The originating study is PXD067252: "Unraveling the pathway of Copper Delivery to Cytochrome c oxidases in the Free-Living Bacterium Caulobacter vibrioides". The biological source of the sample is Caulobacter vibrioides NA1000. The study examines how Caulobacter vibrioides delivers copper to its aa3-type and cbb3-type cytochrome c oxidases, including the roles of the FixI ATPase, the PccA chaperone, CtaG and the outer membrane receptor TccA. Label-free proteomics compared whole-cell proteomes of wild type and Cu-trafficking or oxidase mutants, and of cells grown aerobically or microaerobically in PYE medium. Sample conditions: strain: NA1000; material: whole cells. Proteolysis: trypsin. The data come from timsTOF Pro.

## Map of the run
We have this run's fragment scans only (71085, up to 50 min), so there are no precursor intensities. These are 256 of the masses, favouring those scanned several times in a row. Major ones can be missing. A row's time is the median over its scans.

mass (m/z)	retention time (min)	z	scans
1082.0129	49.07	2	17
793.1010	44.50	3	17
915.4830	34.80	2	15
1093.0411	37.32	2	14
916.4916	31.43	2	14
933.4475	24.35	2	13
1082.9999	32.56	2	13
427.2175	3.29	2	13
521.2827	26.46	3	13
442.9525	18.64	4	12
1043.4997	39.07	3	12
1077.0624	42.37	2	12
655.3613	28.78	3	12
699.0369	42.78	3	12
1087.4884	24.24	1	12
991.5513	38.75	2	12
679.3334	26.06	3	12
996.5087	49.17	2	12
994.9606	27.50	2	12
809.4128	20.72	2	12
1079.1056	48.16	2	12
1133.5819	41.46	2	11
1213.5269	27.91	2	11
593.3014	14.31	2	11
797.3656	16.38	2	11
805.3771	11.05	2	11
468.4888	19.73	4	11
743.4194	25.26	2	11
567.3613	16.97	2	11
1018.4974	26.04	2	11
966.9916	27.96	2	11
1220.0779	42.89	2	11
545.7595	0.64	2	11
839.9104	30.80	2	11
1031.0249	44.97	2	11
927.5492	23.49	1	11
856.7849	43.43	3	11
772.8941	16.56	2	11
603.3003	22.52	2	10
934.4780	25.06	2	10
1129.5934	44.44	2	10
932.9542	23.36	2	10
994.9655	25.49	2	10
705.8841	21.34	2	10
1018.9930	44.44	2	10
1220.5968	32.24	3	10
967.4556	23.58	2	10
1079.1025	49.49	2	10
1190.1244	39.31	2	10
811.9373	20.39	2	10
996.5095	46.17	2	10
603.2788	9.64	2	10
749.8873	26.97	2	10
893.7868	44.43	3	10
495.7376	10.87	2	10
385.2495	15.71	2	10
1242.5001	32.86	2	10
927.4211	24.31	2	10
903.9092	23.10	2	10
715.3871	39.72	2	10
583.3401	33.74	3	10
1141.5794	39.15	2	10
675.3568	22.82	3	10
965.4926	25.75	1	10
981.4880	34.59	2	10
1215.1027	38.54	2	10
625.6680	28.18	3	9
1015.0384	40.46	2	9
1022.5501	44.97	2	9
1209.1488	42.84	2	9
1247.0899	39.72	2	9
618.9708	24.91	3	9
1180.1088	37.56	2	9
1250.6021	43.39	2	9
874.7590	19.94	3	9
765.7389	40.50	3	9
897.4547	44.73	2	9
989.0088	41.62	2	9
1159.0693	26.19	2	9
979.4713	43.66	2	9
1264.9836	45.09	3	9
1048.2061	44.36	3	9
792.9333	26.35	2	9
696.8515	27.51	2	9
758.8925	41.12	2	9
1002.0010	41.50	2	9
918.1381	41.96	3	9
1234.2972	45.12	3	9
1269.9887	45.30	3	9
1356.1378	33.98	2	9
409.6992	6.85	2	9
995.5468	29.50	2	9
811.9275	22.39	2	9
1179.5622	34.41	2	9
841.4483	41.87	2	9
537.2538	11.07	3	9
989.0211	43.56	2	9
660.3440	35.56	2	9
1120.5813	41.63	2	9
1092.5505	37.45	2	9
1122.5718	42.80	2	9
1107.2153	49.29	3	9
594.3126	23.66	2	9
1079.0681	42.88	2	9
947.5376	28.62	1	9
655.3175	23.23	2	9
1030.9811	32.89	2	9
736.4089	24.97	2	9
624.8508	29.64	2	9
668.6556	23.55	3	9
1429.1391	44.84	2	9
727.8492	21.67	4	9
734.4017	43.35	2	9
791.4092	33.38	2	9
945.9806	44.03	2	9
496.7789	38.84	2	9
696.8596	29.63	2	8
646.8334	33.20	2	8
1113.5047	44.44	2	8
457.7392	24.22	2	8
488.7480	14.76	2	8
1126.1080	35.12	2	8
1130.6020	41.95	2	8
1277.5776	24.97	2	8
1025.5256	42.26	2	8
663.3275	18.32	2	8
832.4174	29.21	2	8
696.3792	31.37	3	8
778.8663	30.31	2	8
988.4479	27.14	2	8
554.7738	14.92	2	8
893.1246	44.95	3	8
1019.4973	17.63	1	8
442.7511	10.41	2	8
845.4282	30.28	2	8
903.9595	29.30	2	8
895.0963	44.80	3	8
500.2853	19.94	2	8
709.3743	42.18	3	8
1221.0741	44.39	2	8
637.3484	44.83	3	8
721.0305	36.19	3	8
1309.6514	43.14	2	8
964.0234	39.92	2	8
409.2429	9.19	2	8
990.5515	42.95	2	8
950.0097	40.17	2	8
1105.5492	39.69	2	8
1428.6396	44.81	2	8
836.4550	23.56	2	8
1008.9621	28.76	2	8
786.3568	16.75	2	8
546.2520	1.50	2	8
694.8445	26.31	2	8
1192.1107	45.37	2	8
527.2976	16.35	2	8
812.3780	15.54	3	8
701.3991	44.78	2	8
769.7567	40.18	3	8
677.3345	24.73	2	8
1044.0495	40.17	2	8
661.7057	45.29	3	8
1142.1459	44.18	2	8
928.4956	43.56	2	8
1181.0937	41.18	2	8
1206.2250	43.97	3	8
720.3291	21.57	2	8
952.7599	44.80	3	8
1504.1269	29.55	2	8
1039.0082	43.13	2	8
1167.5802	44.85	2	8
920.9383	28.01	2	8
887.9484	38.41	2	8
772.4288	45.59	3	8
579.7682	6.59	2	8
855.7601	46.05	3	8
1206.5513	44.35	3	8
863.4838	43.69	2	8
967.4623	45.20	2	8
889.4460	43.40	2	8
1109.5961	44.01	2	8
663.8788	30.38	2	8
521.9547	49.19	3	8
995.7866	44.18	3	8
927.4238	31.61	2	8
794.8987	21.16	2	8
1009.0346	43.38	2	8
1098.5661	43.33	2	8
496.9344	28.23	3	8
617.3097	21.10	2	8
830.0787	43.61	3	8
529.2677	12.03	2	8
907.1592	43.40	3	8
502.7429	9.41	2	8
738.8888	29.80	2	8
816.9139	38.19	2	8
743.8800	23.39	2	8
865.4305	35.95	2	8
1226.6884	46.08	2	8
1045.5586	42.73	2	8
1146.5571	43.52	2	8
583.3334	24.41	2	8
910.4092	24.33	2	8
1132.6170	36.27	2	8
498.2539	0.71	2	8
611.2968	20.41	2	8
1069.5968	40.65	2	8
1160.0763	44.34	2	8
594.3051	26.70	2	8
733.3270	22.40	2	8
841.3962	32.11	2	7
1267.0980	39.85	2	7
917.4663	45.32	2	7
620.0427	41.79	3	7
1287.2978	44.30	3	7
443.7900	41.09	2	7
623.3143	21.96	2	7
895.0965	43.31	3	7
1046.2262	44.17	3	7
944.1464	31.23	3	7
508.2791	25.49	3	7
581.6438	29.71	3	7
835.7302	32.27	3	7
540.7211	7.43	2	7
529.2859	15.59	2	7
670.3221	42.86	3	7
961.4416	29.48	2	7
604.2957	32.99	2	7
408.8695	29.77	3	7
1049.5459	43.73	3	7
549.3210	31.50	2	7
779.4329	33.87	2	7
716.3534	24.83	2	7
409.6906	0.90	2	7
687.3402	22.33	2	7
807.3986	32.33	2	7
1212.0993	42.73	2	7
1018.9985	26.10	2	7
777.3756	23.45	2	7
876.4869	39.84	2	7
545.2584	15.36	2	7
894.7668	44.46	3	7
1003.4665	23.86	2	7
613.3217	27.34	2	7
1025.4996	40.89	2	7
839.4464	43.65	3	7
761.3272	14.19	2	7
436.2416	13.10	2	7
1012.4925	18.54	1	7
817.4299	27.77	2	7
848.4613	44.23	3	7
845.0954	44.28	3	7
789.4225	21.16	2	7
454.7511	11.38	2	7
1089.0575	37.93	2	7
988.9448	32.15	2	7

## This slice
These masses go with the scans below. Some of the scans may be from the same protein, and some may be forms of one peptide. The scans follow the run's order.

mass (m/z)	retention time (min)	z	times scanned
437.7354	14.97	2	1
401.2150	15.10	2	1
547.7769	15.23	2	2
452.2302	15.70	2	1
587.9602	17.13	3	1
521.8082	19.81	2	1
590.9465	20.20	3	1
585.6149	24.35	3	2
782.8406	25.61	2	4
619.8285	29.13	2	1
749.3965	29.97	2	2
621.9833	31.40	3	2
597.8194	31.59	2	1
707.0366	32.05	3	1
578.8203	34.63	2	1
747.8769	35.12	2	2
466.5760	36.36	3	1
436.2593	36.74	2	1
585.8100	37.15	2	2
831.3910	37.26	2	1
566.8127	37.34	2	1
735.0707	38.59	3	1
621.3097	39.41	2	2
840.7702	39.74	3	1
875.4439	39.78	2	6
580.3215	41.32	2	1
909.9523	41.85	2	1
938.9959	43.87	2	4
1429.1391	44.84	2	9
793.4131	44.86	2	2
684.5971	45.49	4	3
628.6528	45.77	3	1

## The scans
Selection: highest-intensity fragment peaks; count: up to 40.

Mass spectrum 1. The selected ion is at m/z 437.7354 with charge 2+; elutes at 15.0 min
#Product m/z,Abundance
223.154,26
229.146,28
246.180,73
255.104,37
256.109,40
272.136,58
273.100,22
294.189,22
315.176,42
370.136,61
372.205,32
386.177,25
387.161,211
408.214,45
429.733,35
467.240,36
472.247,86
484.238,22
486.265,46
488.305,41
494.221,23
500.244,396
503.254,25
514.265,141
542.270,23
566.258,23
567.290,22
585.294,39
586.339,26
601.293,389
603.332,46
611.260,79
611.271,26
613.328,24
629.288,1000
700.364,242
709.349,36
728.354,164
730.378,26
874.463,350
Matches:
  DRDLEVK - very high, 98%
From: Aminopeptidase N (CCNA_03680, A0A0H3CCT8)
Assignments:
246.180 y2
488.305 y4
603.332 y5
272.136 b2
387.161 b3
500.244 b4
629.288 b5
728.354 b6
370.136 b3-NH3
611.271 b5-H2O
472.247 a4
601.293 a5
700.364 a6
874.463 prec

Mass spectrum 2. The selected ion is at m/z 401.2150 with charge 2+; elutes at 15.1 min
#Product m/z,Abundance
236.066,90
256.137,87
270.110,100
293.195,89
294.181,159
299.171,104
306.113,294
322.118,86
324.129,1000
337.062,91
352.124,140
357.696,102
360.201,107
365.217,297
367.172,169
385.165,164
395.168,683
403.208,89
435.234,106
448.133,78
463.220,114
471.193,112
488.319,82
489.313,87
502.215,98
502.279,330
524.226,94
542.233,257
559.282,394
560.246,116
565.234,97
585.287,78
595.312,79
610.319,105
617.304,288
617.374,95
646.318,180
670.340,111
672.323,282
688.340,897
Matches:
  IADHAFK - very high, 99%
From: Aminopeptidase N (CCNA_03680, A0A0H3CCT8)
Assignments:
294.181 y2
365.217 y3
502.279 y4
617.304 y5
688.340 y6
324.129 internal ADH
395.168 internal ADHA

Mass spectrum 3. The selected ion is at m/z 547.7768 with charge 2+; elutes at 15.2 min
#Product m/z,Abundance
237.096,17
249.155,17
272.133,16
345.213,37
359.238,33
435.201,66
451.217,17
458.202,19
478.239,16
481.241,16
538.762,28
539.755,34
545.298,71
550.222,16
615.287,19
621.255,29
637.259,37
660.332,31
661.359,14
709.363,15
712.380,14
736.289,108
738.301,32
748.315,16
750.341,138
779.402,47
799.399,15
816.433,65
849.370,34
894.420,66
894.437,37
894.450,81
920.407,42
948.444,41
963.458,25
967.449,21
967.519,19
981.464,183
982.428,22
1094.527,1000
Matches:
  ISDYRDPTK - very high, 99%
From: Aminopeptidase N (CCNA_03680, A0A0H3CCT8)
Assignments:
345.213 y3
779.402 y6
894.437 y7
981.464 y8
750.341 b6
948.444 b8
963.458 y8-H2O
435.201 internal DYR
550.222 internal DYRD

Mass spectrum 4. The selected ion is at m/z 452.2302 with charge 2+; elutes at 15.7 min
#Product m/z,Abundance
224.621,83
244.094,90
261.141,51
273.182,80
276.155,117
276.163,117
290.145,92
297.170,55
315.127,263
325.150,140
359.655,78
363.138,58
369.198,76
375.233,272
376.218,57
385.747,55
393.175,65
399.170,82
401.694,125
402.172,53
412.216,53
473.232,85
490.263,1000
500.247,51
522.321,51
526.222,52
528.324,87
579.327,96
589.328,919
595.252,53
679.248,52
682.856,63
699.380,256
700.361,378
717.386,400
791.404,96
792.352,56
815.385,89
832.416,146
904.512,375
Matches:
  ADQVDVTR - very high, 99%
From: 11-cis retinol dehydrogenase (CCNA_02954, A0A0H3CB30)
Assignments:
276.163 y2
375.233 y3
490.263 y4
589.328 y5
717.386 y6
832.416 y7
315.127 b3
473.232 y4-NH3
699.380 y6-H2O
700.361 y6-NH3
815.385 y7-NH3
244.094 internal DQ

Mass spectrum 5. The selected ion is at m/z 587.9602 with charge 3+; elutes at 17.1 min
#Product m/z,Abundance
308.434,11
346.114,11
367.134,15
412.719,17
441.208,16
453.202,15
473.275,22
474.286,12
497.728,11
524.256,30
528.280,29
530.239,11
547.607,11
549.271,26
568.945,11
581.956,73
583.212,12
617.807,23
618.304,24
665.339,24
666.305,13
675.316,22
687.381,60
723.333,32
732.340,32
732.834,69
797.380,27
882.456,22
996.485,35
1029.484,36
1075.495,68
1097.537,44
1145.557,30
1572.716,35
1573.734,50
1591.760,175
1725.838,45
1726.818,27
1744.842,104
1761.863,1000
Matches:
  GLKNDHTDGHVDNLAR - very high, 99%
From: Porphyromonas-type peptidyl-arginine deiminase (CCNA_00211, A0A0H3C5E1)
Assignments:
687.381 y6
412.719 y7++
996.485 y9
1097.537 y10
549.271 y10++
617.807 y11++
675.316 y12++
732.340 y13++
1591.760 y14
528.280 b5
665.339 b6
441.208 b8++
1075.495 b10
666.305 y12-H2O++
723.333 y13-H2O++
1573.734 y14-H2O
581.956 prec-H2O+++
1761.863 prec
367.134 internal NDH
618.304 y11++ isotope

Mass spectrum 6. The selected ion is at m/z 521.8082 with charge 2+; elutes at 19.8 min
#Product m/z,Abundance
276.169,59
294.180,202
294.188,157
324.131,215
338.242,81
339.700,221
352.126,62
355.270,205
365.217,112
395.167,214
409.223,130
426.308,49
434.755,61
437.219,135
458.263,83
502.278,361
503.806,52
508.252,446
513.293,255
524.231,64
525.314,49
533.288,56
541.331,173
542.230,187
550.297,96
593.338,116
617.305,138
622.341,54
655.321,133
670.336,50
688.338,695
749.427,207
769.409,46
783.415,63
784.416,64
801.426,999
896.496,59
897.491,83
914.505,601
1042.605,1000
Against scan 2, this peptide measures about 241.19 Da heavier. Shared peaks include that scan's y2, y3, y4, y5 and y6.
Matches:
  KLIADHAFK - very high, 99%
From: Aminopeptidase N (CCNA_03680, A0A0H3CCT8)
Assignments:
294.180 y2
365.217 y3
502.278 y4
617.305 y5
688.338 y6
801.426 y7
914.505 y8
355.270 b3
426.308 b4
541.331 b5
339.700 b6++
749.427 b7
896.496 b8
276.169 y2-H2O
670.336 y6-H2O
783.415 y7-H2O
897.491 y8-NH3
338.242 b3-NH3
513.293 prec-NH3++
1042.605 prec
324.131 internal ADH
395.167 internal ADHA
784.416 y7-H2O isotope

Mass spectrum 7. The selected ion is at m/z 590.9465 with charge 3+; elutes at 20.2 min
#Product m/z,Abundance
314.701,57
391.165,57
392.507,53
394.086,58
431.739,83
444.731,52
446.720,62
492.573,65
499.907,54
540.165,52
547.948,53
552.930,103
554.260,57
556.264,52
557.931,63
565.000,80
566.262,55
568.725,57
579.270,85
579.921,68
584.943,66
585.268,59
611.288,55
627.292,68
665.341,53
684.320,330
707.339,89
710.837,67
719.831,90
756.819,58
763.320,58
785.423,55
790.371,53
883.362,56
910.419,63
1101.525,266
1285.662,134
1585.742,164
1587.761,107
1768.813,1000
Matches:
  NAFAHESGIHQDGM(+15.99)LK - high, 90%
From: 2-isopropylmalate synthase (leuA, B8H607)
Assignments:
579.270 y5
707.339 y6
1101.525 y10
684.320 y12++
719.831 y13++
1585.742 y14
552.930 y15+++
710.837 y13-H2O++
910.419 b9-NH3
584.943 prec-H2O+++
585.268 prec-NH3+++

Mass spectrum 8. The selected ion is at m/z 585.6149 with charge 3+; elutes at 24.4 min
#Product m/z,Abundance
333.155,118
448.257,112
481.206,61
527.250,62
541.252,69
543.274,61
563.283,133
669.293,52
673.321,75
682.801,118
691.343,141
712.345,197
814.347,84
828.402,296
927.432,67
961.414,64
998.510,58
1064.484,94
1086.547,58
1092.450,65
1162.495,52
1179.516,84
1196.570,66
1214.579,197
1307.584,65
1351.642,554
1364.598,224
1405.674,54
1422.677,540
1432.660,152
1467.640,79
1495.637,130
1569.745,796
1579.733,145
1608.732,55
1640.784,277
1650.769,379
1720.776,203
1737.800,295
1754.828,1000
Compared with scan 7, the neutral mass is about 15.99 Da lighter. Shifted by that mass: that scan's y5 to 563.283, y6 to 691.343, y14 to 1569.745.
Matches:
  NAFAHESGIHQDGMLK - very high, 99%
From: 2-isopropylmalate synthase (leuA, B8H607)
Assignments:
448.257 y4
563.283 y5
691.343 y6
828.402 y7
998.510 y9
543.274 y10++
1214.579 y11
1351.642 y12
1422.677 y13
1569.745 y14
1640.784 y15
333.155 b3
541.252 b5
814.347 b8
927.432 b9
1064.484 b10
1307.584 b12
1364.598 b13
682.801 b13++
1495.637 b14
1608.732 b15
1196.570 y11-H2O
1467.640 a14
1754.828 prec

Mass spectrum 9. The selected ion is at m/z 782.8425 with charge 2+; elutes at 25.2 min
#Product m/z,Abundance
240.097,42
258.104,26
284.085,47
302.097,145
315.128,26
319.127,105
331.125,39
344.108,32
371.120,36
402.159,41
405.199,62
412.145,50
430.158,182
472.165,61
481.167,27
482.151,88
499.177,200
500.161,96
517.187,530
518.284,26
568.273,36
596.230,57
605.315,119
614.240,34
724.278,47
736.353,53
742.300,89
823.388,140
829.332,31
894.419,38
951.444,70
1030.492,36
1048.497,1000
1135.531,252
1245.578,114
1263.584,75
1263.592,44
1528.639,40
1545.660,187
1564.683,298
Matches:
  DGEQSPGASMSLEEK - very high, 99%
From: 2-isopropylmalate synthase (leuA, B8H607)
Assignments:
405.199 y3
518.284 y4
605.315 y5
736.353 y6
823.388 y7
894.419 y8
951.444 y9
1048.497 y10
1135.531 y11
568.273 y11++
1263.592 y12
302.097 b3
430.158 b4
517.187 b5
614.240 b6
742.300 b8
829.332 b9
1030.492 y10-H2O
1245.578 y12-H2O
284.085 b3-H2O
412.145 b4-H2O
499.177 b5-H2O
500.161 b5-NH3
596.230 b6-H2O
402.159 a4
1564.683 prec
315.128 internal GEQ

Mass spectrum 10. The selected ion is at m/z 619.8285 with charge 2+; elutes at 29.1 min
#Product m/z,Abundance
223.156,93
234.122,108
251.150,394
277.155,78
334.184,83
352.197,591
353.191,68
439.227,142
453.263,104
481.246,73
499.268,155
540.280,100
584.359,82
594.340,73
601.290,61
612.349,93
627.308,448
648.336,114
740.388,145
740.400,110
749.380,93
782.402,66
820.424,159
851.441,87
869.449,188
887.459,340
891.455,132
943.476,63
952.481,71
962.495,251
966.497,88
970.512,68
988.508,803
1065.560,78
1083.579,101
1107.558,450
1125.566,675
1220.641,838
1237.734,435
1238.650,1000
Matches:
  IHTFISTSPVH - very high, 99%
From: 2-isopropylmalate synthase (leuA, B8H607)
Assignments:
439.227 y4
540.280 y5
627.308 y6
740.388 y7
988.508 y9
1125.566 y10
251.150 b2
352.197 b3
499.268 b4
612.349 b5
887.459 b8
1083.579 b10
1107.558 y10-H2O
334.184 b3-H2O
594.340 b5-H2O
869.449 b8-H2O
966.497 b9-H2O
223.156 a2
1238.650 prec

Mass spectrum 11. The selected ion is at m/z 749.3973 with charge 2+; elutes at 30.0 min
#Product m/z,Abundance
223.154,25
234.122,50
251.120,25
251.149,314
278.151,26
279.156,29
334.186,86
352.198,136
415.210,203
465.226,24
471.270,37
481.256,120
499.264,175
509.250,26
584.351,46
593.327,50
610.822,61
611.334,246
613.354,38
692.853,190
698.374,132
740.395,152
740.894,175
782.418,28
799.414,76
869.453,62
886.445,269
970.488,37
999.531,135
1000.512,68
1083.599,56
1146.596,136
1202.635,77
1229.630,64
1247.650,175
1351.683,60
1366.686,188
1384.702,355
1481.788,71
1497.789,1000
Compared with scan 10, this peptide measures about 259.14 Da heavier. Recurring here: scan 10's b2, b3, b4 and b10. Shifted by that mass: scan 10's y4 to 698.374 (y6 here), y5 to 799.414 (y7 here), y6 to 886.445 (y8 here), y7 to 999.531 (y9 here), y9 to 1247.650 (y11 here).
Matches:
  IHTFISTSPVHMK - very high, 99%
From: 2-isopropylmalate synthase (leuA, B8H607)
Assignments:
278.151 y2
415.210 y3
611.334 y5
698.374 y6
799.414 y7
886.445 y8
999.531 y9
1146.596 y10
1247.650 y11
1384.702 y12
692.853 y12++
251.149 b2
352.198 b3
499.264 b4
1083.599 b10
610.822 b11++
1351.683 b12
1229.630 y11-H2O
1366.686 y12-H2O
334.186 b3-H2O
481.256 b4-H2O
782.418 b7-H2O
869.453 b8-H2O
1202.635 b11-H2O
223.154 a2
471.270 a4
740.395 prec-H2O++
740.894 prec-NH3++
1497.789 prec
465.226 internal PVHM

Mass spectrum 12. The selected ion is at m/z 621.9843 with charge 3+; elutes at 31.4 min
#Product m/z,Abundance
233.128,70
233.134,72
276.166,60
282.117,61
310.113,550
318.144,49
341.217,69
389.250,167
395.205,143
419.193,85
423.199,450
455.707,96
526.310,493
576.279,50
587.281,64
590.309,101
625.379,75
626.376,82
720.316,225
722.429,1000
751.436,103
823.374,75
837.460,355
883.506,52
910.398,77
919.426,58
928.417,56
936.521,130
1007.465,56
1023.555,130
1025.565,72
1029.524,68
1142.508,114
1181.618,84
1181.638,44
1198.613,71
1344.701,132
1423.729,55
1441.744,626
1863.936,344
Matches:
  GDHLPYGTSVDPVHITR - very high, 99%
From: 2-isopropylmalate synthase (leuA, B8H607)
Assignments:
276.166 y2
389.250 y3
526.310 y4
625.379 y5
722.429 y6
837.460 y7
936.521 y8
1023.555 y9
1181.618 y11
1344.701 y12
1441.744 y13
310.113 b3
423.199 b4
928.417 b9
1142.508 b11
1423.729 y13-H2O
823.374 b8-H2O
910.398 b9-H2O
455.707 b9-H2O++
282.117 a3
395.205 a4
1863.936 prec
318.144 internal PYG
419.193 internal PYGT

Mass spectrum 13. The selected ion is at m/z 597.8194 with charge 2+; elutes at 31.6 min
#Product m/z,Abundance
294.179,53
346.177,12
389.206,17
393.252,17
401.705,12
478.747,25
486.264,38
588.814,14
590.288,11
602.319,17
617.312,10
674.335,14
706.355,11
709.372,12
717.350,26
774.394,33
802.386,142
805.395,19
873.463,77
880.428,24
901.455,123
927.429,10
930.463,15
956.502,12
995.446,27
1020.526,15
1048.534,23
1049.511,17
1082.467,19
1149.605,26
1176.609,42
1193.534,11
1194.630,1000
Matches:
  TRLDMGQVFK - very high, 99%
From: Aminopeptidase N (CCNA_03680, A0A0H3CCT8)
Assignments:
294.179 y2
393.252 y3
709.372 y6
486.264 b4
617.312 b5
674.335 b6
802.386 b7
901.455 b8
1048.534 b9
774.394 a7
873.463 a8
1020.526 a9
588.814 prec-H2O++
1194.630 prec

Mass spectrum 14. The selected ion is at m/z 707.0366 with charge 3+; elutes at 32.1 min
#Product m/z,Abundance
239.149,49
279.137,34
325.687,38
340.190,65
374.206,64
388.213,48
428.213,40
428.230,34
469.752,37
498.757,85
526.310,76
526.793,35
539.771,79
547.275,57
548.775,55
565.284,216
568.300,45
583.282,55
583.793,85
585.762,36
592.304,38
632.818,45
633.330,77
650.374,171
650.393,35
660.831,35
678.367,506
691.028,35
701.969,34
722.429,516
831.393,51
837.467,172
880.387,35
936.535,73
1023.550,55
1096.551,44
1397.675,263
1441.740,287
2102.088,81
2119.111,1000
Relative to scan 12, the neutral mass is about 255.16 Da heavier. Recurring here: that scan's y4, y6, y7, y8, y9 and y13. Moved by the same mass: scan 12's b4 to 678.367 (b6 here), b11 to 1397.675 (b13 here).
Matches:
  VRGDHLPYGTSVDPVHITR - very high, 99%
From: 2-isopropylmalate synthase (leuA, B8H607)
Assignments:
526.310 y4
722.429 y6
837.467 y7
936.535 y8
1023.550 y9
1441.740 y13
428.230 b4
565.284 b5
678.367 b6
388.213 b7++
469.752 b8++
1096.551 b10
548.775 b10++
592.304 b11++
1397.675 b13
239.149 b2-NH3
547.275 b5-H2O
539.771 b10-H2O++
583.282 b11-H2O++
583.793 b11-NH3++
632.818 b12-H2O++
650.374 a6
2119.111 prec
374.206 internal LPY

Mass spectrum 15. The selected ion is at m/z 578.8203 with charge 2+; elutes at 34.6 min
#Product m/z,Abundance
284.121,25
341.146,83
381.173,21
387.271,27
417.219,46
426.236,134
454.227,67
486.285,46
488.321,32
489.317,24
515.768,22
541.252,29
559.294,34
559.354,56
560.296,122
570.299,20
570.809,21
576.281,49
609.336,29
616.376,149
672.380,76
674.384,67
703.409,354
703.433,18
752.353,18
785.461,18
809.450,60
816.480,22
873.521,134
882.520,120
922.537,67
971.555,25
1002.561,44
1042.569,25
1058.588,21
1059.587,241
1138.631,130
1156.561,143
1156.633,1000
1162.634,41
Matches:
  PGEGLSGATIVR - very high, 99%
From: Iron-regulated outer membrane virulence protein (CCNA_01196, A0A0H3C8V7)
Assignments:
387.271 y3
488.321 y4
559.354 y5
616.376 y6
703.409 y7
816.480 y8
873.521 y9
1002.561 y10
1059.587 y11
284.121 b3
341.146 b4
454.227 b5
541.252 b6
1042.569 y11-NH3
752.353 b9-H2O
426.236 a5
570.299 prec-NH3++
1156.633 prec

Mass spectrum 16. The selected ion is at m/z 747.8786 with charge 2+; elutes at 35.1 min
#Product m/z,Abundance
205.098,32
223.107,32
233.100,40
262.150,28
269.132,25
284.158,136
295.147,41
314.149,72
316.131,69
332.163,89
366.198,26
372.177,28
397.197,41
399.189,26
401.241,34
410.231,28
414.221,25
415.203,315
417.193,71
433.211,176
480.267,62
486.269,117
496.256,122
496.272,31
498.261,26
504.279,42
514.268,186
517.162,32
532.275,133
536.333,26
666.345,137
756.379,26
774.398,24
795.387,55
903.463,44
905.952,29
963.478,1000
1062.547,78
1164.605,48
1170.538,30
Matches:
  MTVTVPAEWAPHR - very high, 99%
From: Porphyromonas-type peptidyl-arginine deiminase (CCNA_00211, A0A0H3C5E1)
Assignments:
480.267 y4
666.345 y5
795.387 y6
963.478 y8
1062.547 y9
332.163 b3
433.211 b4
532.275 b5
295.147 y2-NH3
314.149 b3-H2O
415.203 b4-H2O
514.268 b5-H2O
205.098 a2
316.131 internal EW
401.241 internal TVTV

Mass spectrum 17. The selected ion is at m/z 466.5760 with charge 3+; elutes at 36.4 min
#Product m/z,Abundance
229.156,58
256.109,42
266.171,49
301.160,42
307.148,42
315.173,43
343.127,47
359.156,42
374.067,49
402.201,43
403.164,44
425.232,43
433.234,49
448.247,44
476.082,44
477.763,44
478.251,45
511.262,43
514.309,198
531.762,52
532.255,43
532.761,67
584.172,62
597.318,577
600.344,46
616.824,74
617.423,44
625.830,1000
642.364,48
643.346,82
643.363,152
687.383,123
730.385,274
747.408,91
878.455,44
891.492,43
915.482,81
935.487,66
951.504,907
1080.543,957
Matches:
  FGLEGFSESLRR - very high, 99%
From: 11-cis retinol dehydrogenase (CCNA_02954, A0A0H3CB30)
Assignments:
266.171 y4++
747.408 y6
951.504 y8
1080.543 y9
597.318 y10++
625.830 y11++
514.309 y4-NH3
642.364 y5-H2O
643.346 y5-NH3
730.385 y6-NH3
531.762 y9-H2O++
532.255 y9-NH3++
616.824 y11-H2O++

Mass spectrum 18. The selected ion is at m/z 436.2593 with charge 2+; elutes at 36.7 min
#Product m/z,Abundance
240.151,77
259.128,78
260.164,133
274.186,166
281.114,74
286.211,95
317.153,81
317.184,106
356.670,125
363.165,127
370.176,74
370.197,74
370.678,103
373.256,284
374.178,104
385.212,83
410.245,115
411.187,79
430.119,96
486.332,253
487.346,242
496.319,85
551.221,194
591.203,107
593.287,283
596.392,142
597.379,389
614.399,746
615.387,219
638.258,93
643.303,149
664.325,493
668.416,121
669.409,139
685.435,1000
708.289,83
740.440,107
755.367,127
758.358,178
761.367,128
Matches:
  WAQLVVR - very high, 99%
From: Aminopeptidase N (CCNA_03680, A0A0H3CCT8)
Assignments:
274.186 y2
373.256 y3
486.332 y4
614.399 y5
685.435 y6
597.379 y5-NH3
668.416 y6-NH3

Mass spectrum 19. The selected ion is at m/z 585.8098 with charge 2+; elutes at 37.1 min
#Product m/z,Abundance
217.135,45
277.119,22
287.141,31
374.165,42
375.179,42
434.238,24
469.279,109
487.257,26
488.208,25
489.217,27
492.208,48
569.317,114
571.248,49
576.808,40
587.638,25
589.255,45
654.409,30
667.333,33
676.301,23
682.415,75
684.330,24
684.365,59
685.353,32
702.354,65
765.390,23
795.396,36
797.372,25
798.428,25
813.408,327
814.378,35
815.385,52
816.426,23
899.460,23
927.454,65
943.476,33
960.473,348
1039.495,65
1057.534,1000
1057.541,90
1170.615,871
Matches:
  LPFENTPQPK - very high, 99%
From: Aminopeptidase N (CCNA_03680, A0A0H3CCT8)
Assignments:
469.279 y4
684.365 y6
813.408 y7
960.473 y8
1057.534 y9
487.257 b4
702.354 b6
927.454 b8
667.333 y6-NH3
795.396 y7-H2O
684.330 b6-H2O
899.460 a8
576.808 prec-H2O++
1170.615 prec
277.119 internal FE
492.208 internal FENT

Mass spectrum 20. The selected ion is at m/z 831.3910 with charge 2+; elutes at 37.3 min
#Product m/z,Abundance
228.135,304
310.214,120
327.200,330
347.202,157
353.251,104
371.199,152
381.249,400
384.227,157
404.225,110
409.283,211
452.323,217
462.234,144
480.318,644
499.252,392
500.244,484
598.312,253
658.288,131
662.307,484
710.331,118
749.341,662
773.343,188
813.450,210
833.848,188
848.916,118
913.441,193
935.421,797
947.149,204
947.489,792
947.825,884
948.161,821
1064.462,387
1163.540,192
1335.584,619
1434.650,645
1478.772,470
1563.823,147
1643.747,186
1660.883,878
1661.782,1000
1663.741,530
Matches:
  NLVGDVEWSAEDATR - very high, 99%
From: 2-isopropylmalate synthase (leuA, B8H607)
Assignments:
347.202 y3
462.234 y4
662.307 y6
749.341 y7
935.421 y8
1064.462 y9
1163.540 y10
1335.584 y12
1434.650 y13
228.135 b2
327.200 b3
384.227 b4
499.252 b5
598.312 b6
913.441 b8
710.331 b7-NH3
1661.782 prec
Further peaks fit a co-eluting peptide: APLVVPPDYALRPPAPGEPRPQELQPESAAR, charge 4, m/z 830.44; its peaks: b4 381.249, y4 404.225, b5 480.318, y13 1478.772

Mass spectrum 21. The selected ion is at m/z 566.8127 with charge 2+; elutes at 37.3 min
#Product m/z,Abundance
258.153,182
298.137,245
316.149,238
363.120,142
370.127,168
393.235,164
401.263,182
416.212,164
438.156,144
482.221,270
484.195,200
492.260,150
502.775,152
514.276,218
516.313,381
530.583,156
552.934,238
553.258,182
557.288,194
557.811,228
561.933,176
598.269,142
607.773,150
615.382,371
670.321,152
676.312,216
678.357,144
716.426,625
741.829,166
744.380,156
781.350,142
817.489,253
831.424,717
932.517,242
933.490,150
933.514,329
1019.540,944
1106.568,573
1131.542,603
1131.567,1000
Matches:
  LSDTTVEIVR - very high, 99%
From: Porphyromonas-type peptidyl-arginine deiminase (CCNA_00211, A0A0H3C5E1)
Assignments:
516.313 y4
615.382 y5
716.426 y6
817.489 y7
932.517 y8
1019.540 y9
316.149 b3
298.137 b3-H2O
557.811 prec-H2O++

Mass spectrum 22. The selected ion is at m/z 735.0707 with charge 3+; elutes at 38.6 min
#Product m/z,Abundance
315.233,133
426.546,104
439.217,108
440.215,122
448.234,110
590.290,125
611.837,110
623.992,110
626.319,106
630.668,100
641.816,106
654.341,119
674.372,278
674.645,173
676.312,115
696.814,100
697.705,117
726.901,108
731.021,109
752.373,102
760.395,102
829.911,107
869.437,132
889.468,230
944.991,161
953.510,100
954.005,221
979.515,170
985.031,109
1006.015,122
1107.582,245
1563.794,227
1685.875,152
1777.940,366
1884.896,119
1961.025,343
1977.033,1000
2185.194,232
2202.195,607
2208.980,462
Matches:
  IIAQTLDIDIQPHAPSLETK - high, 90%
From: Aminopeptidase N (CCNA_03680, A0A0H3CCT8)
Assignments:
674.372 y6
979.515 y9
1107.582 y10
1563.794 y14
1777.940 y16
889.468 y16++
953.510 y17++
1977.033 y18
944.991 y17-NH3++
954.005 y17++ isotope

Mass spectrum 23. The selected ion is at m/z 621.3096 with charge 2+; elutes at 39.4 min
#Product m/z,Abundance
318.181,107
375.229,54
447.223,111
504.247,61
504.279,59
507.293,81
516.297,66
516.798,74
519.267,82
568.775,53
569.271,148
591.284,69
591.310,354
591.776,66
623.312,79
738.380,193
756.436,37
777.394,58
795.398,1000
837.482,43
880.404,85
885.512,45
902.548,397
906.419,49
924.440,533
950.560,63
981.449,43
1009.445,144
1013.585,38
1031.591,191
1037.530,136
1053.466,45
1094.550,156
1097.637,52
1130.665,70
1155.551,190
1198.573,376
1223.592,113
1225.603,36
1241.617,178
Relative to scan 17, this peptide measures about 156.10 Da lighter. Moved by the same mass, divided by the ion's charge: that scan's y6 to 591.310 (y5 here), y8 to 795.398 (y7 here), y9 to 924.440 (y8 here), y10++ to 519.267 (y9++ here).
Matches:
  FGLEGFSESLR - very high, 99%
From: 11-cis retinol dehydrogenase (CCNA_02954, A0A0H3CB30)
Assignments:
504.279 y4
591.310 y5
738.380 y6
795.398 y7
924.440 y8
1037.530 y9
519.267 y9++
1094.550 y10
318.181 b3
447.223 b4
504.247 b5
777.394 y7-H2O
906.419 y8-H2O
1241.617 prec

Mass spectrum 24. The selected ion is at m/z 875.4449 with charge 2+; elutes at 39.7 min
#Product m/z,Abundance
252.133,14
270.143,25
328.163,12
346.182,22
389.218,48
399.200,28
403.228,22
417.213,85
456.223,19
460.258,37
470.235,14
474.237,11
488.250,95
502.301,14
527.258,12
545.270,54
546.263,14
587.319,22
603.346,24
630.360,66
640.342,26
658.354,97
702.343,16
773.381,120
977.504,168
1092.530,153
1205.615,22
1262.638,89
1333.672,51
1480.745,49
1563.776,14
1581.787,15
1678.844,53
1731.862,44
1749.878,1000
Matches:
  APTFAGIDPYNTVIDR - very high, 99%
From: Aminopeptidase N (CCNA_03680, A0A0H3CCT8)
Assignments:
403.228 y3
502.301 y4
603.346 y5
977.504 y8
1092.530 y9
1205.615 y10
1262.638 y11
1333.672 y12
1480.745 y13
1581.787 y14
1678.844 y15
270.143 b3
417.213 b4
488.250 b5
545.270 b6
658.354 b7
773.381 b8
1563.776 y14-H2O
252.133 b3-H2O
399.200 b4-H2O
470.235 b5-H2O
527.258 b6-H2O
640.342 b7-H2O
389.218 a4
460.258 a5
630.360 a7
1749.878 prec
474.237 internal PTFAG
587.319 internal PTFAGI

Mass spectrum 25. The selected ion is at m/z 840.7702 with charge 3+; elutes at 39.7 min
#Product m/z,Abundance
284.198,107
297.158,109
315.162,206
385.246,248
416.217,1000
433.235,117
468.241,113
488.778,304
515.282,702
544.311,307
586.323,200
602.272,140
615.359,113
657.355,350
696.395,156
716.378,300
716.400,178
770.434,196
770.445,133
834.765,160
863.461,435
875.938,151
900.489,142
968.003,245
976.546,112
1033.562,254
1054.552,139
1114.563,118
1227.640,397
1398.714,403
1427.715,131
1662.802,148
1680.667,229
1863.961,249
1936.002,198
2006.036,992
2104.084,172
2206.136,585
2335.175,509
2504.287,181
Matches:
  GKETVAALNETMEIGLFTAKPGDK - very high, 99%
From: Aminopeptidase N (CCNA_03680, A0A0H3CCT8)
Assignments:
544.311 y5
716.400 y7
863.461 y8
976.546 y9
488.778 y9++
1033.562 y10
875.938 y16++
1863.961 y17
968.003 y18++
2006.036 y19
2206.136 y21
2335.175 y22
315.162 b3
416.217 b4
515.282 b5
586.323 b6
657.355 b7
770.445 b8
1114.563 b11
297.158 b3-H2O
834.765 prec-H2O+++
284.198 internal IGL

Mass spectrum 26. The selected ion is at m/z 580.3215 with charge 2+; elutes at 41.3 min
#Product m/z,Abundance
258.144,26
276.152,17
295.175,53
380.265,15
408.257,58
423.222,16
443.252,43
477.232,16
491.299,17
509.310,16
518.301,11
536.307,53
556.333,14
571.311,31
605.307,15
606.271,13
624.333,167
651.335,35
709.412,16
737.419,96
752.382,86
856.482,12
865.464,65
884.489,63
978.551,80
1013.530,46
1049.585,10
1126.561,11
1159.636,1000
Matches: not identified

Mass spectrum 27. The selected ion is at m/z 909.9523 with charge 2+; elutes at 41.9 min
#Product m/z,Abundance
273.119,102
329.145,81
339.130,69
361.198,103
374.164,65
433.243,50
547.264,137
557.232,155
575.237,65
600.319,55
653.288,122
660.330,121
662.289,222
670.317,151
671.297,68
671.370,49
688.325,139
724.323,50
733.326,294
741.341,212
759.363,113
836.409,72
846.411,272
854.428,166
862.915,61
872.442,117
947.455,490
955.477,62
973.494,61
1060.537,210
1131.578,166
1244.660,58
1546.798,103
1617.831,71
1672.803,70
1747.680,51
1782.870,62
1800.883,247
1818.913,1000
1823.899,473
Matches:
  SNATGGSLALTLADDAWR - very high, 99%
From: Iron-regulated outer membrane virulence protein (CCNA_01196, A0A0H3C8V7)
Assignments:
361.198 y2
547.264 y4
662.289 y5
733.326 y6
846.411 y7
947.455 y8
1060.537 y9
1131.578 y10
1244.660 y11
1546.798 y15
1617.831 y16
273.119 b3
374.164 b4
575.237 b7
688.325 b8
759.363 b9
872.442 b10
973.494 b11
557.232 b7-H2O
670.317 b8-H2O
671.297 b8-NH3
854.428 b10-H2O
955.477 b11-H2O
660.330 a8

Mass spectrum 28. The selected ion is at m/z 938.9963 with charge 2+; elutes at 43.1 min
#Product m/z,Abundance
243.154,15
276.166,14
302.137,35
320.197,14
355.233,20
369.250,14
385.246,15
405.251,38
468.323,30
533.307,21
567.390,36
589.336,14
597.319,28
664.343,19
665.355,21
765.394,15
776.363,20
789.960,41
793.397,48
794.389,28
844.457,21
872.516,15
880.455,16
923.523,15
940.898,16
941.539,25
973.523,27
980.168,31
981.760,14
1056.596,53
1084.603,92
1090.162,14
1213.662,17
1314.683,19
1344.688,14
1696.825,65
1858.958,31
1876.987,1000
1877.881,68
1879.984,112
Matches:
  YKLQMEPDAVLEAITR - high, 90%
From: 2-isopropylmalate synthase (leuA, B8H607)
Assignments:
276.166 y2
589.336 y5
872.516 y8
1084.603 y10
1213.662 y11
1344.688 y12
405.251 b3
533.307 b4
664.343 b5
793.397 b6
776.363 b6-NH3
765.394 a6
1876.987 prec

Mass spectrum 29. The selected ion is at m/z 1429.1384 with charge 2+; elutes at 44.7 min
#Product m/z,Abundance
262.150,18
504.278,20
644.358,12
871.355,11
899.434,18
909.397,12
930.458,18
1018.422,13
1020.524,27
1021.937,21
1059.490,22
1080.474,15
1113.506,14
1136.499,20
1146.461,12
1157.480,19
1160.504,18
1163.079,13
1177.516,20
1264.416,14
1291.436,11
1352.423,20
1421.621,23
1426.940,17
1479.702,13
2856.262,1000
Matches: none found

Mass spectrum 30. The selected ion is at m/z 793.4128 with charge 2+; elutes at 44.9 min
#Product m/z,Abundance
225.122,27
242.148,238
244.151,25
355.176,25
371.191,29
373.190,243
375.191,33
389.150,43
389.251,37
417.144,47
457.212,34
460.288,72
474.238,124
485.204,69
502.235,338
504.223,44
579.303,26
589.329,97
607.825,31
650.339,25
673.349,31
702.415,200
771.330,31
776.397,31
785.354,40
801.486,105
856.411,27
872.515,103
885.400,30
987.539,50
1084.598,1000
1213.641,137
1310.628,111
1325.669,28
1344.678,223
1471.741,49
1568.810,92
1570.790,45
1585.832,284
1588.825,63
Against scan 28, this peptide measures about 291.17 Da lighter. The peaks in common include that scan's y5, y8, y10, y11 and y12. Shifted by that mass: that scan's b6 to 502.235 (b4 here).
Matches:
  LQMEPDAVLEAITR - very high, 99%
From: 2-isopropylmalate synthase (leuA, B8H607)
Assignments:
389.251 y3
460.288 y4
589.329 y5
702.415 y6
801.486 y7
872.515 y8
987.539 y9
1084.598 y10
1213.641 y11
1344.678 y12
242.148 b2
373.190 b3
502.235 b4
785.354 b7
225.122 b2-NH3
355.176 b3-H2O
485.204 b4-NH3
474.238 a4
1585.832 prec
389.150 internal QME

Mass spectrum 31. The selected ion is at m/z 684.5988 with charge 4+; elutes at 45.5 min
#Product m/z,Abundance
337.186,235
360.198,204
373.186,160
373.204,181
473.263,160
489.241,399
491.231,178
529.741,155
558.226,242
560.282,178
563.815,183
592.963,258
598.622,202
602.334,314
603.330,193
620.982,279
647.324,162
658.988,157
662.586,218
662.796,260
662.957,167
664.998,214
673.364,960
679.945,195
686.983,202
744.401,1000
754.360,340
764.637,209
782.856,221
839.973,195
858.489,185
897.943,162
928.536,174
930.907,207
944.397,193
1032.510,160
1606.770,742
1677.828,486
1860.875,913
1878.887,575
Matches:
  AIFSAHC(+57.02)HNDLGLAVANSIAAIEGGAR - high, 90%
From: 2-isopropylmalate synthase (leuA, B8H607)
Assignments:
360.198 y4
489.241 y5
602.334 y6
673.364 y7
337.186 y7++
744.401 y8
754.360 b14++
1606.770 b15
1677.828 b16
1878.887 b18
1860.875 b18-H2O

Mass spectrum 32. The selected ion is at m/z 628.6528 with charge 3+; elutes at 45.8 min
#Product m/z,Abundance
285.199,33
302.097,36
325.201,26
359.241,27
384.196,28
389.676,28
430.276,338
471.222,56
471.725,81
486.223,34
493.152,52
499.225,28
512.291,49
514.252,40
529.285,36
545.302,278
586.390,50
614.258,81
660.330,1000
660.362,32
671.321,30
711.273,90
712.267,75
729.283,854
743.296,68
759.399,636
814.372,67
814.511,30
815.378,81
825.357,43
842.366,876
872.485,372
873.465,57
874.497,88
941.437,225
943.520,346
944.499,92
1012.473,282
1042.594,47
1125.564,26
Matches:
  HVFDDDIVALVDDALAR - very high, 99%
From: 2-isopropylmalate synthase (leuA, B8H607)
Assignments:
359.241 y3
430.276 y4
545.302 y5
660.330 y6
759.399 y7
872.485 y8
943.520 y9
1042.594 y10
499.225 b4
614.258 b5
729.283 b6
842.366 b7
941.437 b8
471.222 b8++
1012.473 b9
1125.564 b10
711.273 b6-H2O
814.372 a7
302.097 internal DDA

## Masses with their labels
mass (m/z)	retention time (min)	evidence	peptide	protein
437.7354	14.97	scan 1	DRDLEVK	Aminopeptidase N (A0A0H3CCT8)
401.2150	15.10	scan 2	IADHAFK	Aminopeptidase N (A0A0H3CCT8)
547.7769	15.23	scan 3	ISDYRDPTK	Aminopeptidase N (A0A0H3CCT8)
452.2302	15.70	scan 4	ADQVDVTR	11-cis retinol dehydrogenase (A0A0H3CB30)
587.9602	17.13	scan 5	GLKNDHTDGHVDNLAR	Porphyromonas-type peptidyl-arginine deiminase (A0A0H3C5E1)
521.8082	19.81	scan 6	KLIADHAFK	Aminopeptidase N (A0A0H3CCT8)
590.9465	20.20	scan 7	NAFAHESGIHQDGM(+15.99)LK	leuA
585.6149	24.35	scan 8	NAFAHESGIHQDGMLK	leuA
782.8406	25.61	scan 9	DGEQSPGASMSLEEK	leuA
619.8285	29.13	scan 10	IHTFISTSPVH	leuA
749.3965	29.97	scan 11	IHTFISTSPVHMK	leuA
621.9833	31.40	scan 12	GDHLPYGTSVDPVHITR	leuA
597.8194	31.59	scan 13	TRLDMGQVFK	Aminopeptidase N (A0A0H3CCT8)
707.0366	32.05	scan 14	VRGDHLPYGTSVDPVHITR	leuA
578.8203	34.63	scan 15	PGEGLSGATIVR	Iron-regulated outer membrane virulence protein (A0A0H3C8V7)
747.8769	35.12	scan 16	MTVTVPAEWAPHR	Porphyromonas-type peptidyl-arginine deiminase (A0A0H3C5E1)
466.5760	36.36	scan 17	FGLEGFSESLRR	11-cis retinol dehydrogenase (A0A0H3CB30)
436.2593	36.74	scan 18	WAQLVVR	Aminopeptidase N (A0A0H3CCT8)
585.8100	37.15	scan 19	LPFENTPQPK	Aminopeptidase N (A0A0H3CCT8)
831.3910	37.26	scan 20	NLVGDVEWSAEDATR	leuA
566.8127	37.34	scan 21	LSDTTVEIVR	Porphyromonas-type peptidyl-arginine deiminase (A0A0H3C5E1)
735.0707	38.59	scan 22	IIAQTLDIDIQPHAPSLETK	Aminopeptidase N (A0A0H3CCT8)
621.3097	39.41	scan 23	FGLEGFSESLR	11-cis retinol dehydrogenase (A0A0H3CB30)
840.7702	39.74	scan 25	GKETVAALNETMEIGLFTAKPGDK	Aminopeptidase N (A0A0H3CCT8)
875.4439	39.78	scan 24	APTFAGIDPYNTVIDR	Aminopeptidase N (A0A0H3CCT8)
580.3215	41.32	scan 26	unassigned	-
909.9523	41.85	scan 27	SNATGGSLALTLADDAWR	Iron-regulated outer membrane virulence protein (A0A0H3C8V7)
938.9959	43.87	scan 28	YKLQMEPDAVLEAITR	leuA
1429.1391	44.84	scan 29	unassigned	-
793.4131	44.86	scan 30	LQMEPDAVLEAITR	leuA
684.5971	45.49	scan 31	AIFSAHC(+57.02)HNDLGLAVANSIAAIEGGAR	leuA
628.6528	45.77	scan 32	HVFDDDIVALVDDALAR	leuA

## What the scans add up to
- Scans 1, 2, 3, 6, 13, 18, 19, 22, 24 and 25: 10 peptides of Aminopeptidase N (CCNA_03680, A0A0H3CCT8). These scans cover residues 303-319, 614-643, 664-670, 916-924, 1039-1047, 1117-1140 and 1169-1184 of its 1195 residues.
- Scans 4, 17 and 23: 3 peptides of 11-cis retinol dehydrogenase (CCNA_02954, A0A0H3CB30). These scans cover residues 162-173 and 198-205 of its 283 residues.
- Scans 5, 16 and 21: 3 peptides of Porphyromonas-type peptidyl-arginine deiminase (CCNA_00211, A0A0H3C5E1). These scans cover residues 1-13, 69-78 and 194-209 of its 335 residues.
- Scans 7, 8, 9, 10, 11, 12, 14, 20, 28, 30, 31 and 32: 11 peptides of 2-isopropylmalate synthase (leuA, B8H607). These scans cover residues 24-38, 106-134, 141-155, 207-233, 260-278, 301-316 and 379-395 of its 524 residues.
- Scans 15 and 27: 2 peptides of Iron-regulated outer membrane virulence protein (CCNA_01196, A0A0H3C8V7). These scans cover residues 109-120 and 238-255 of its 659 residues.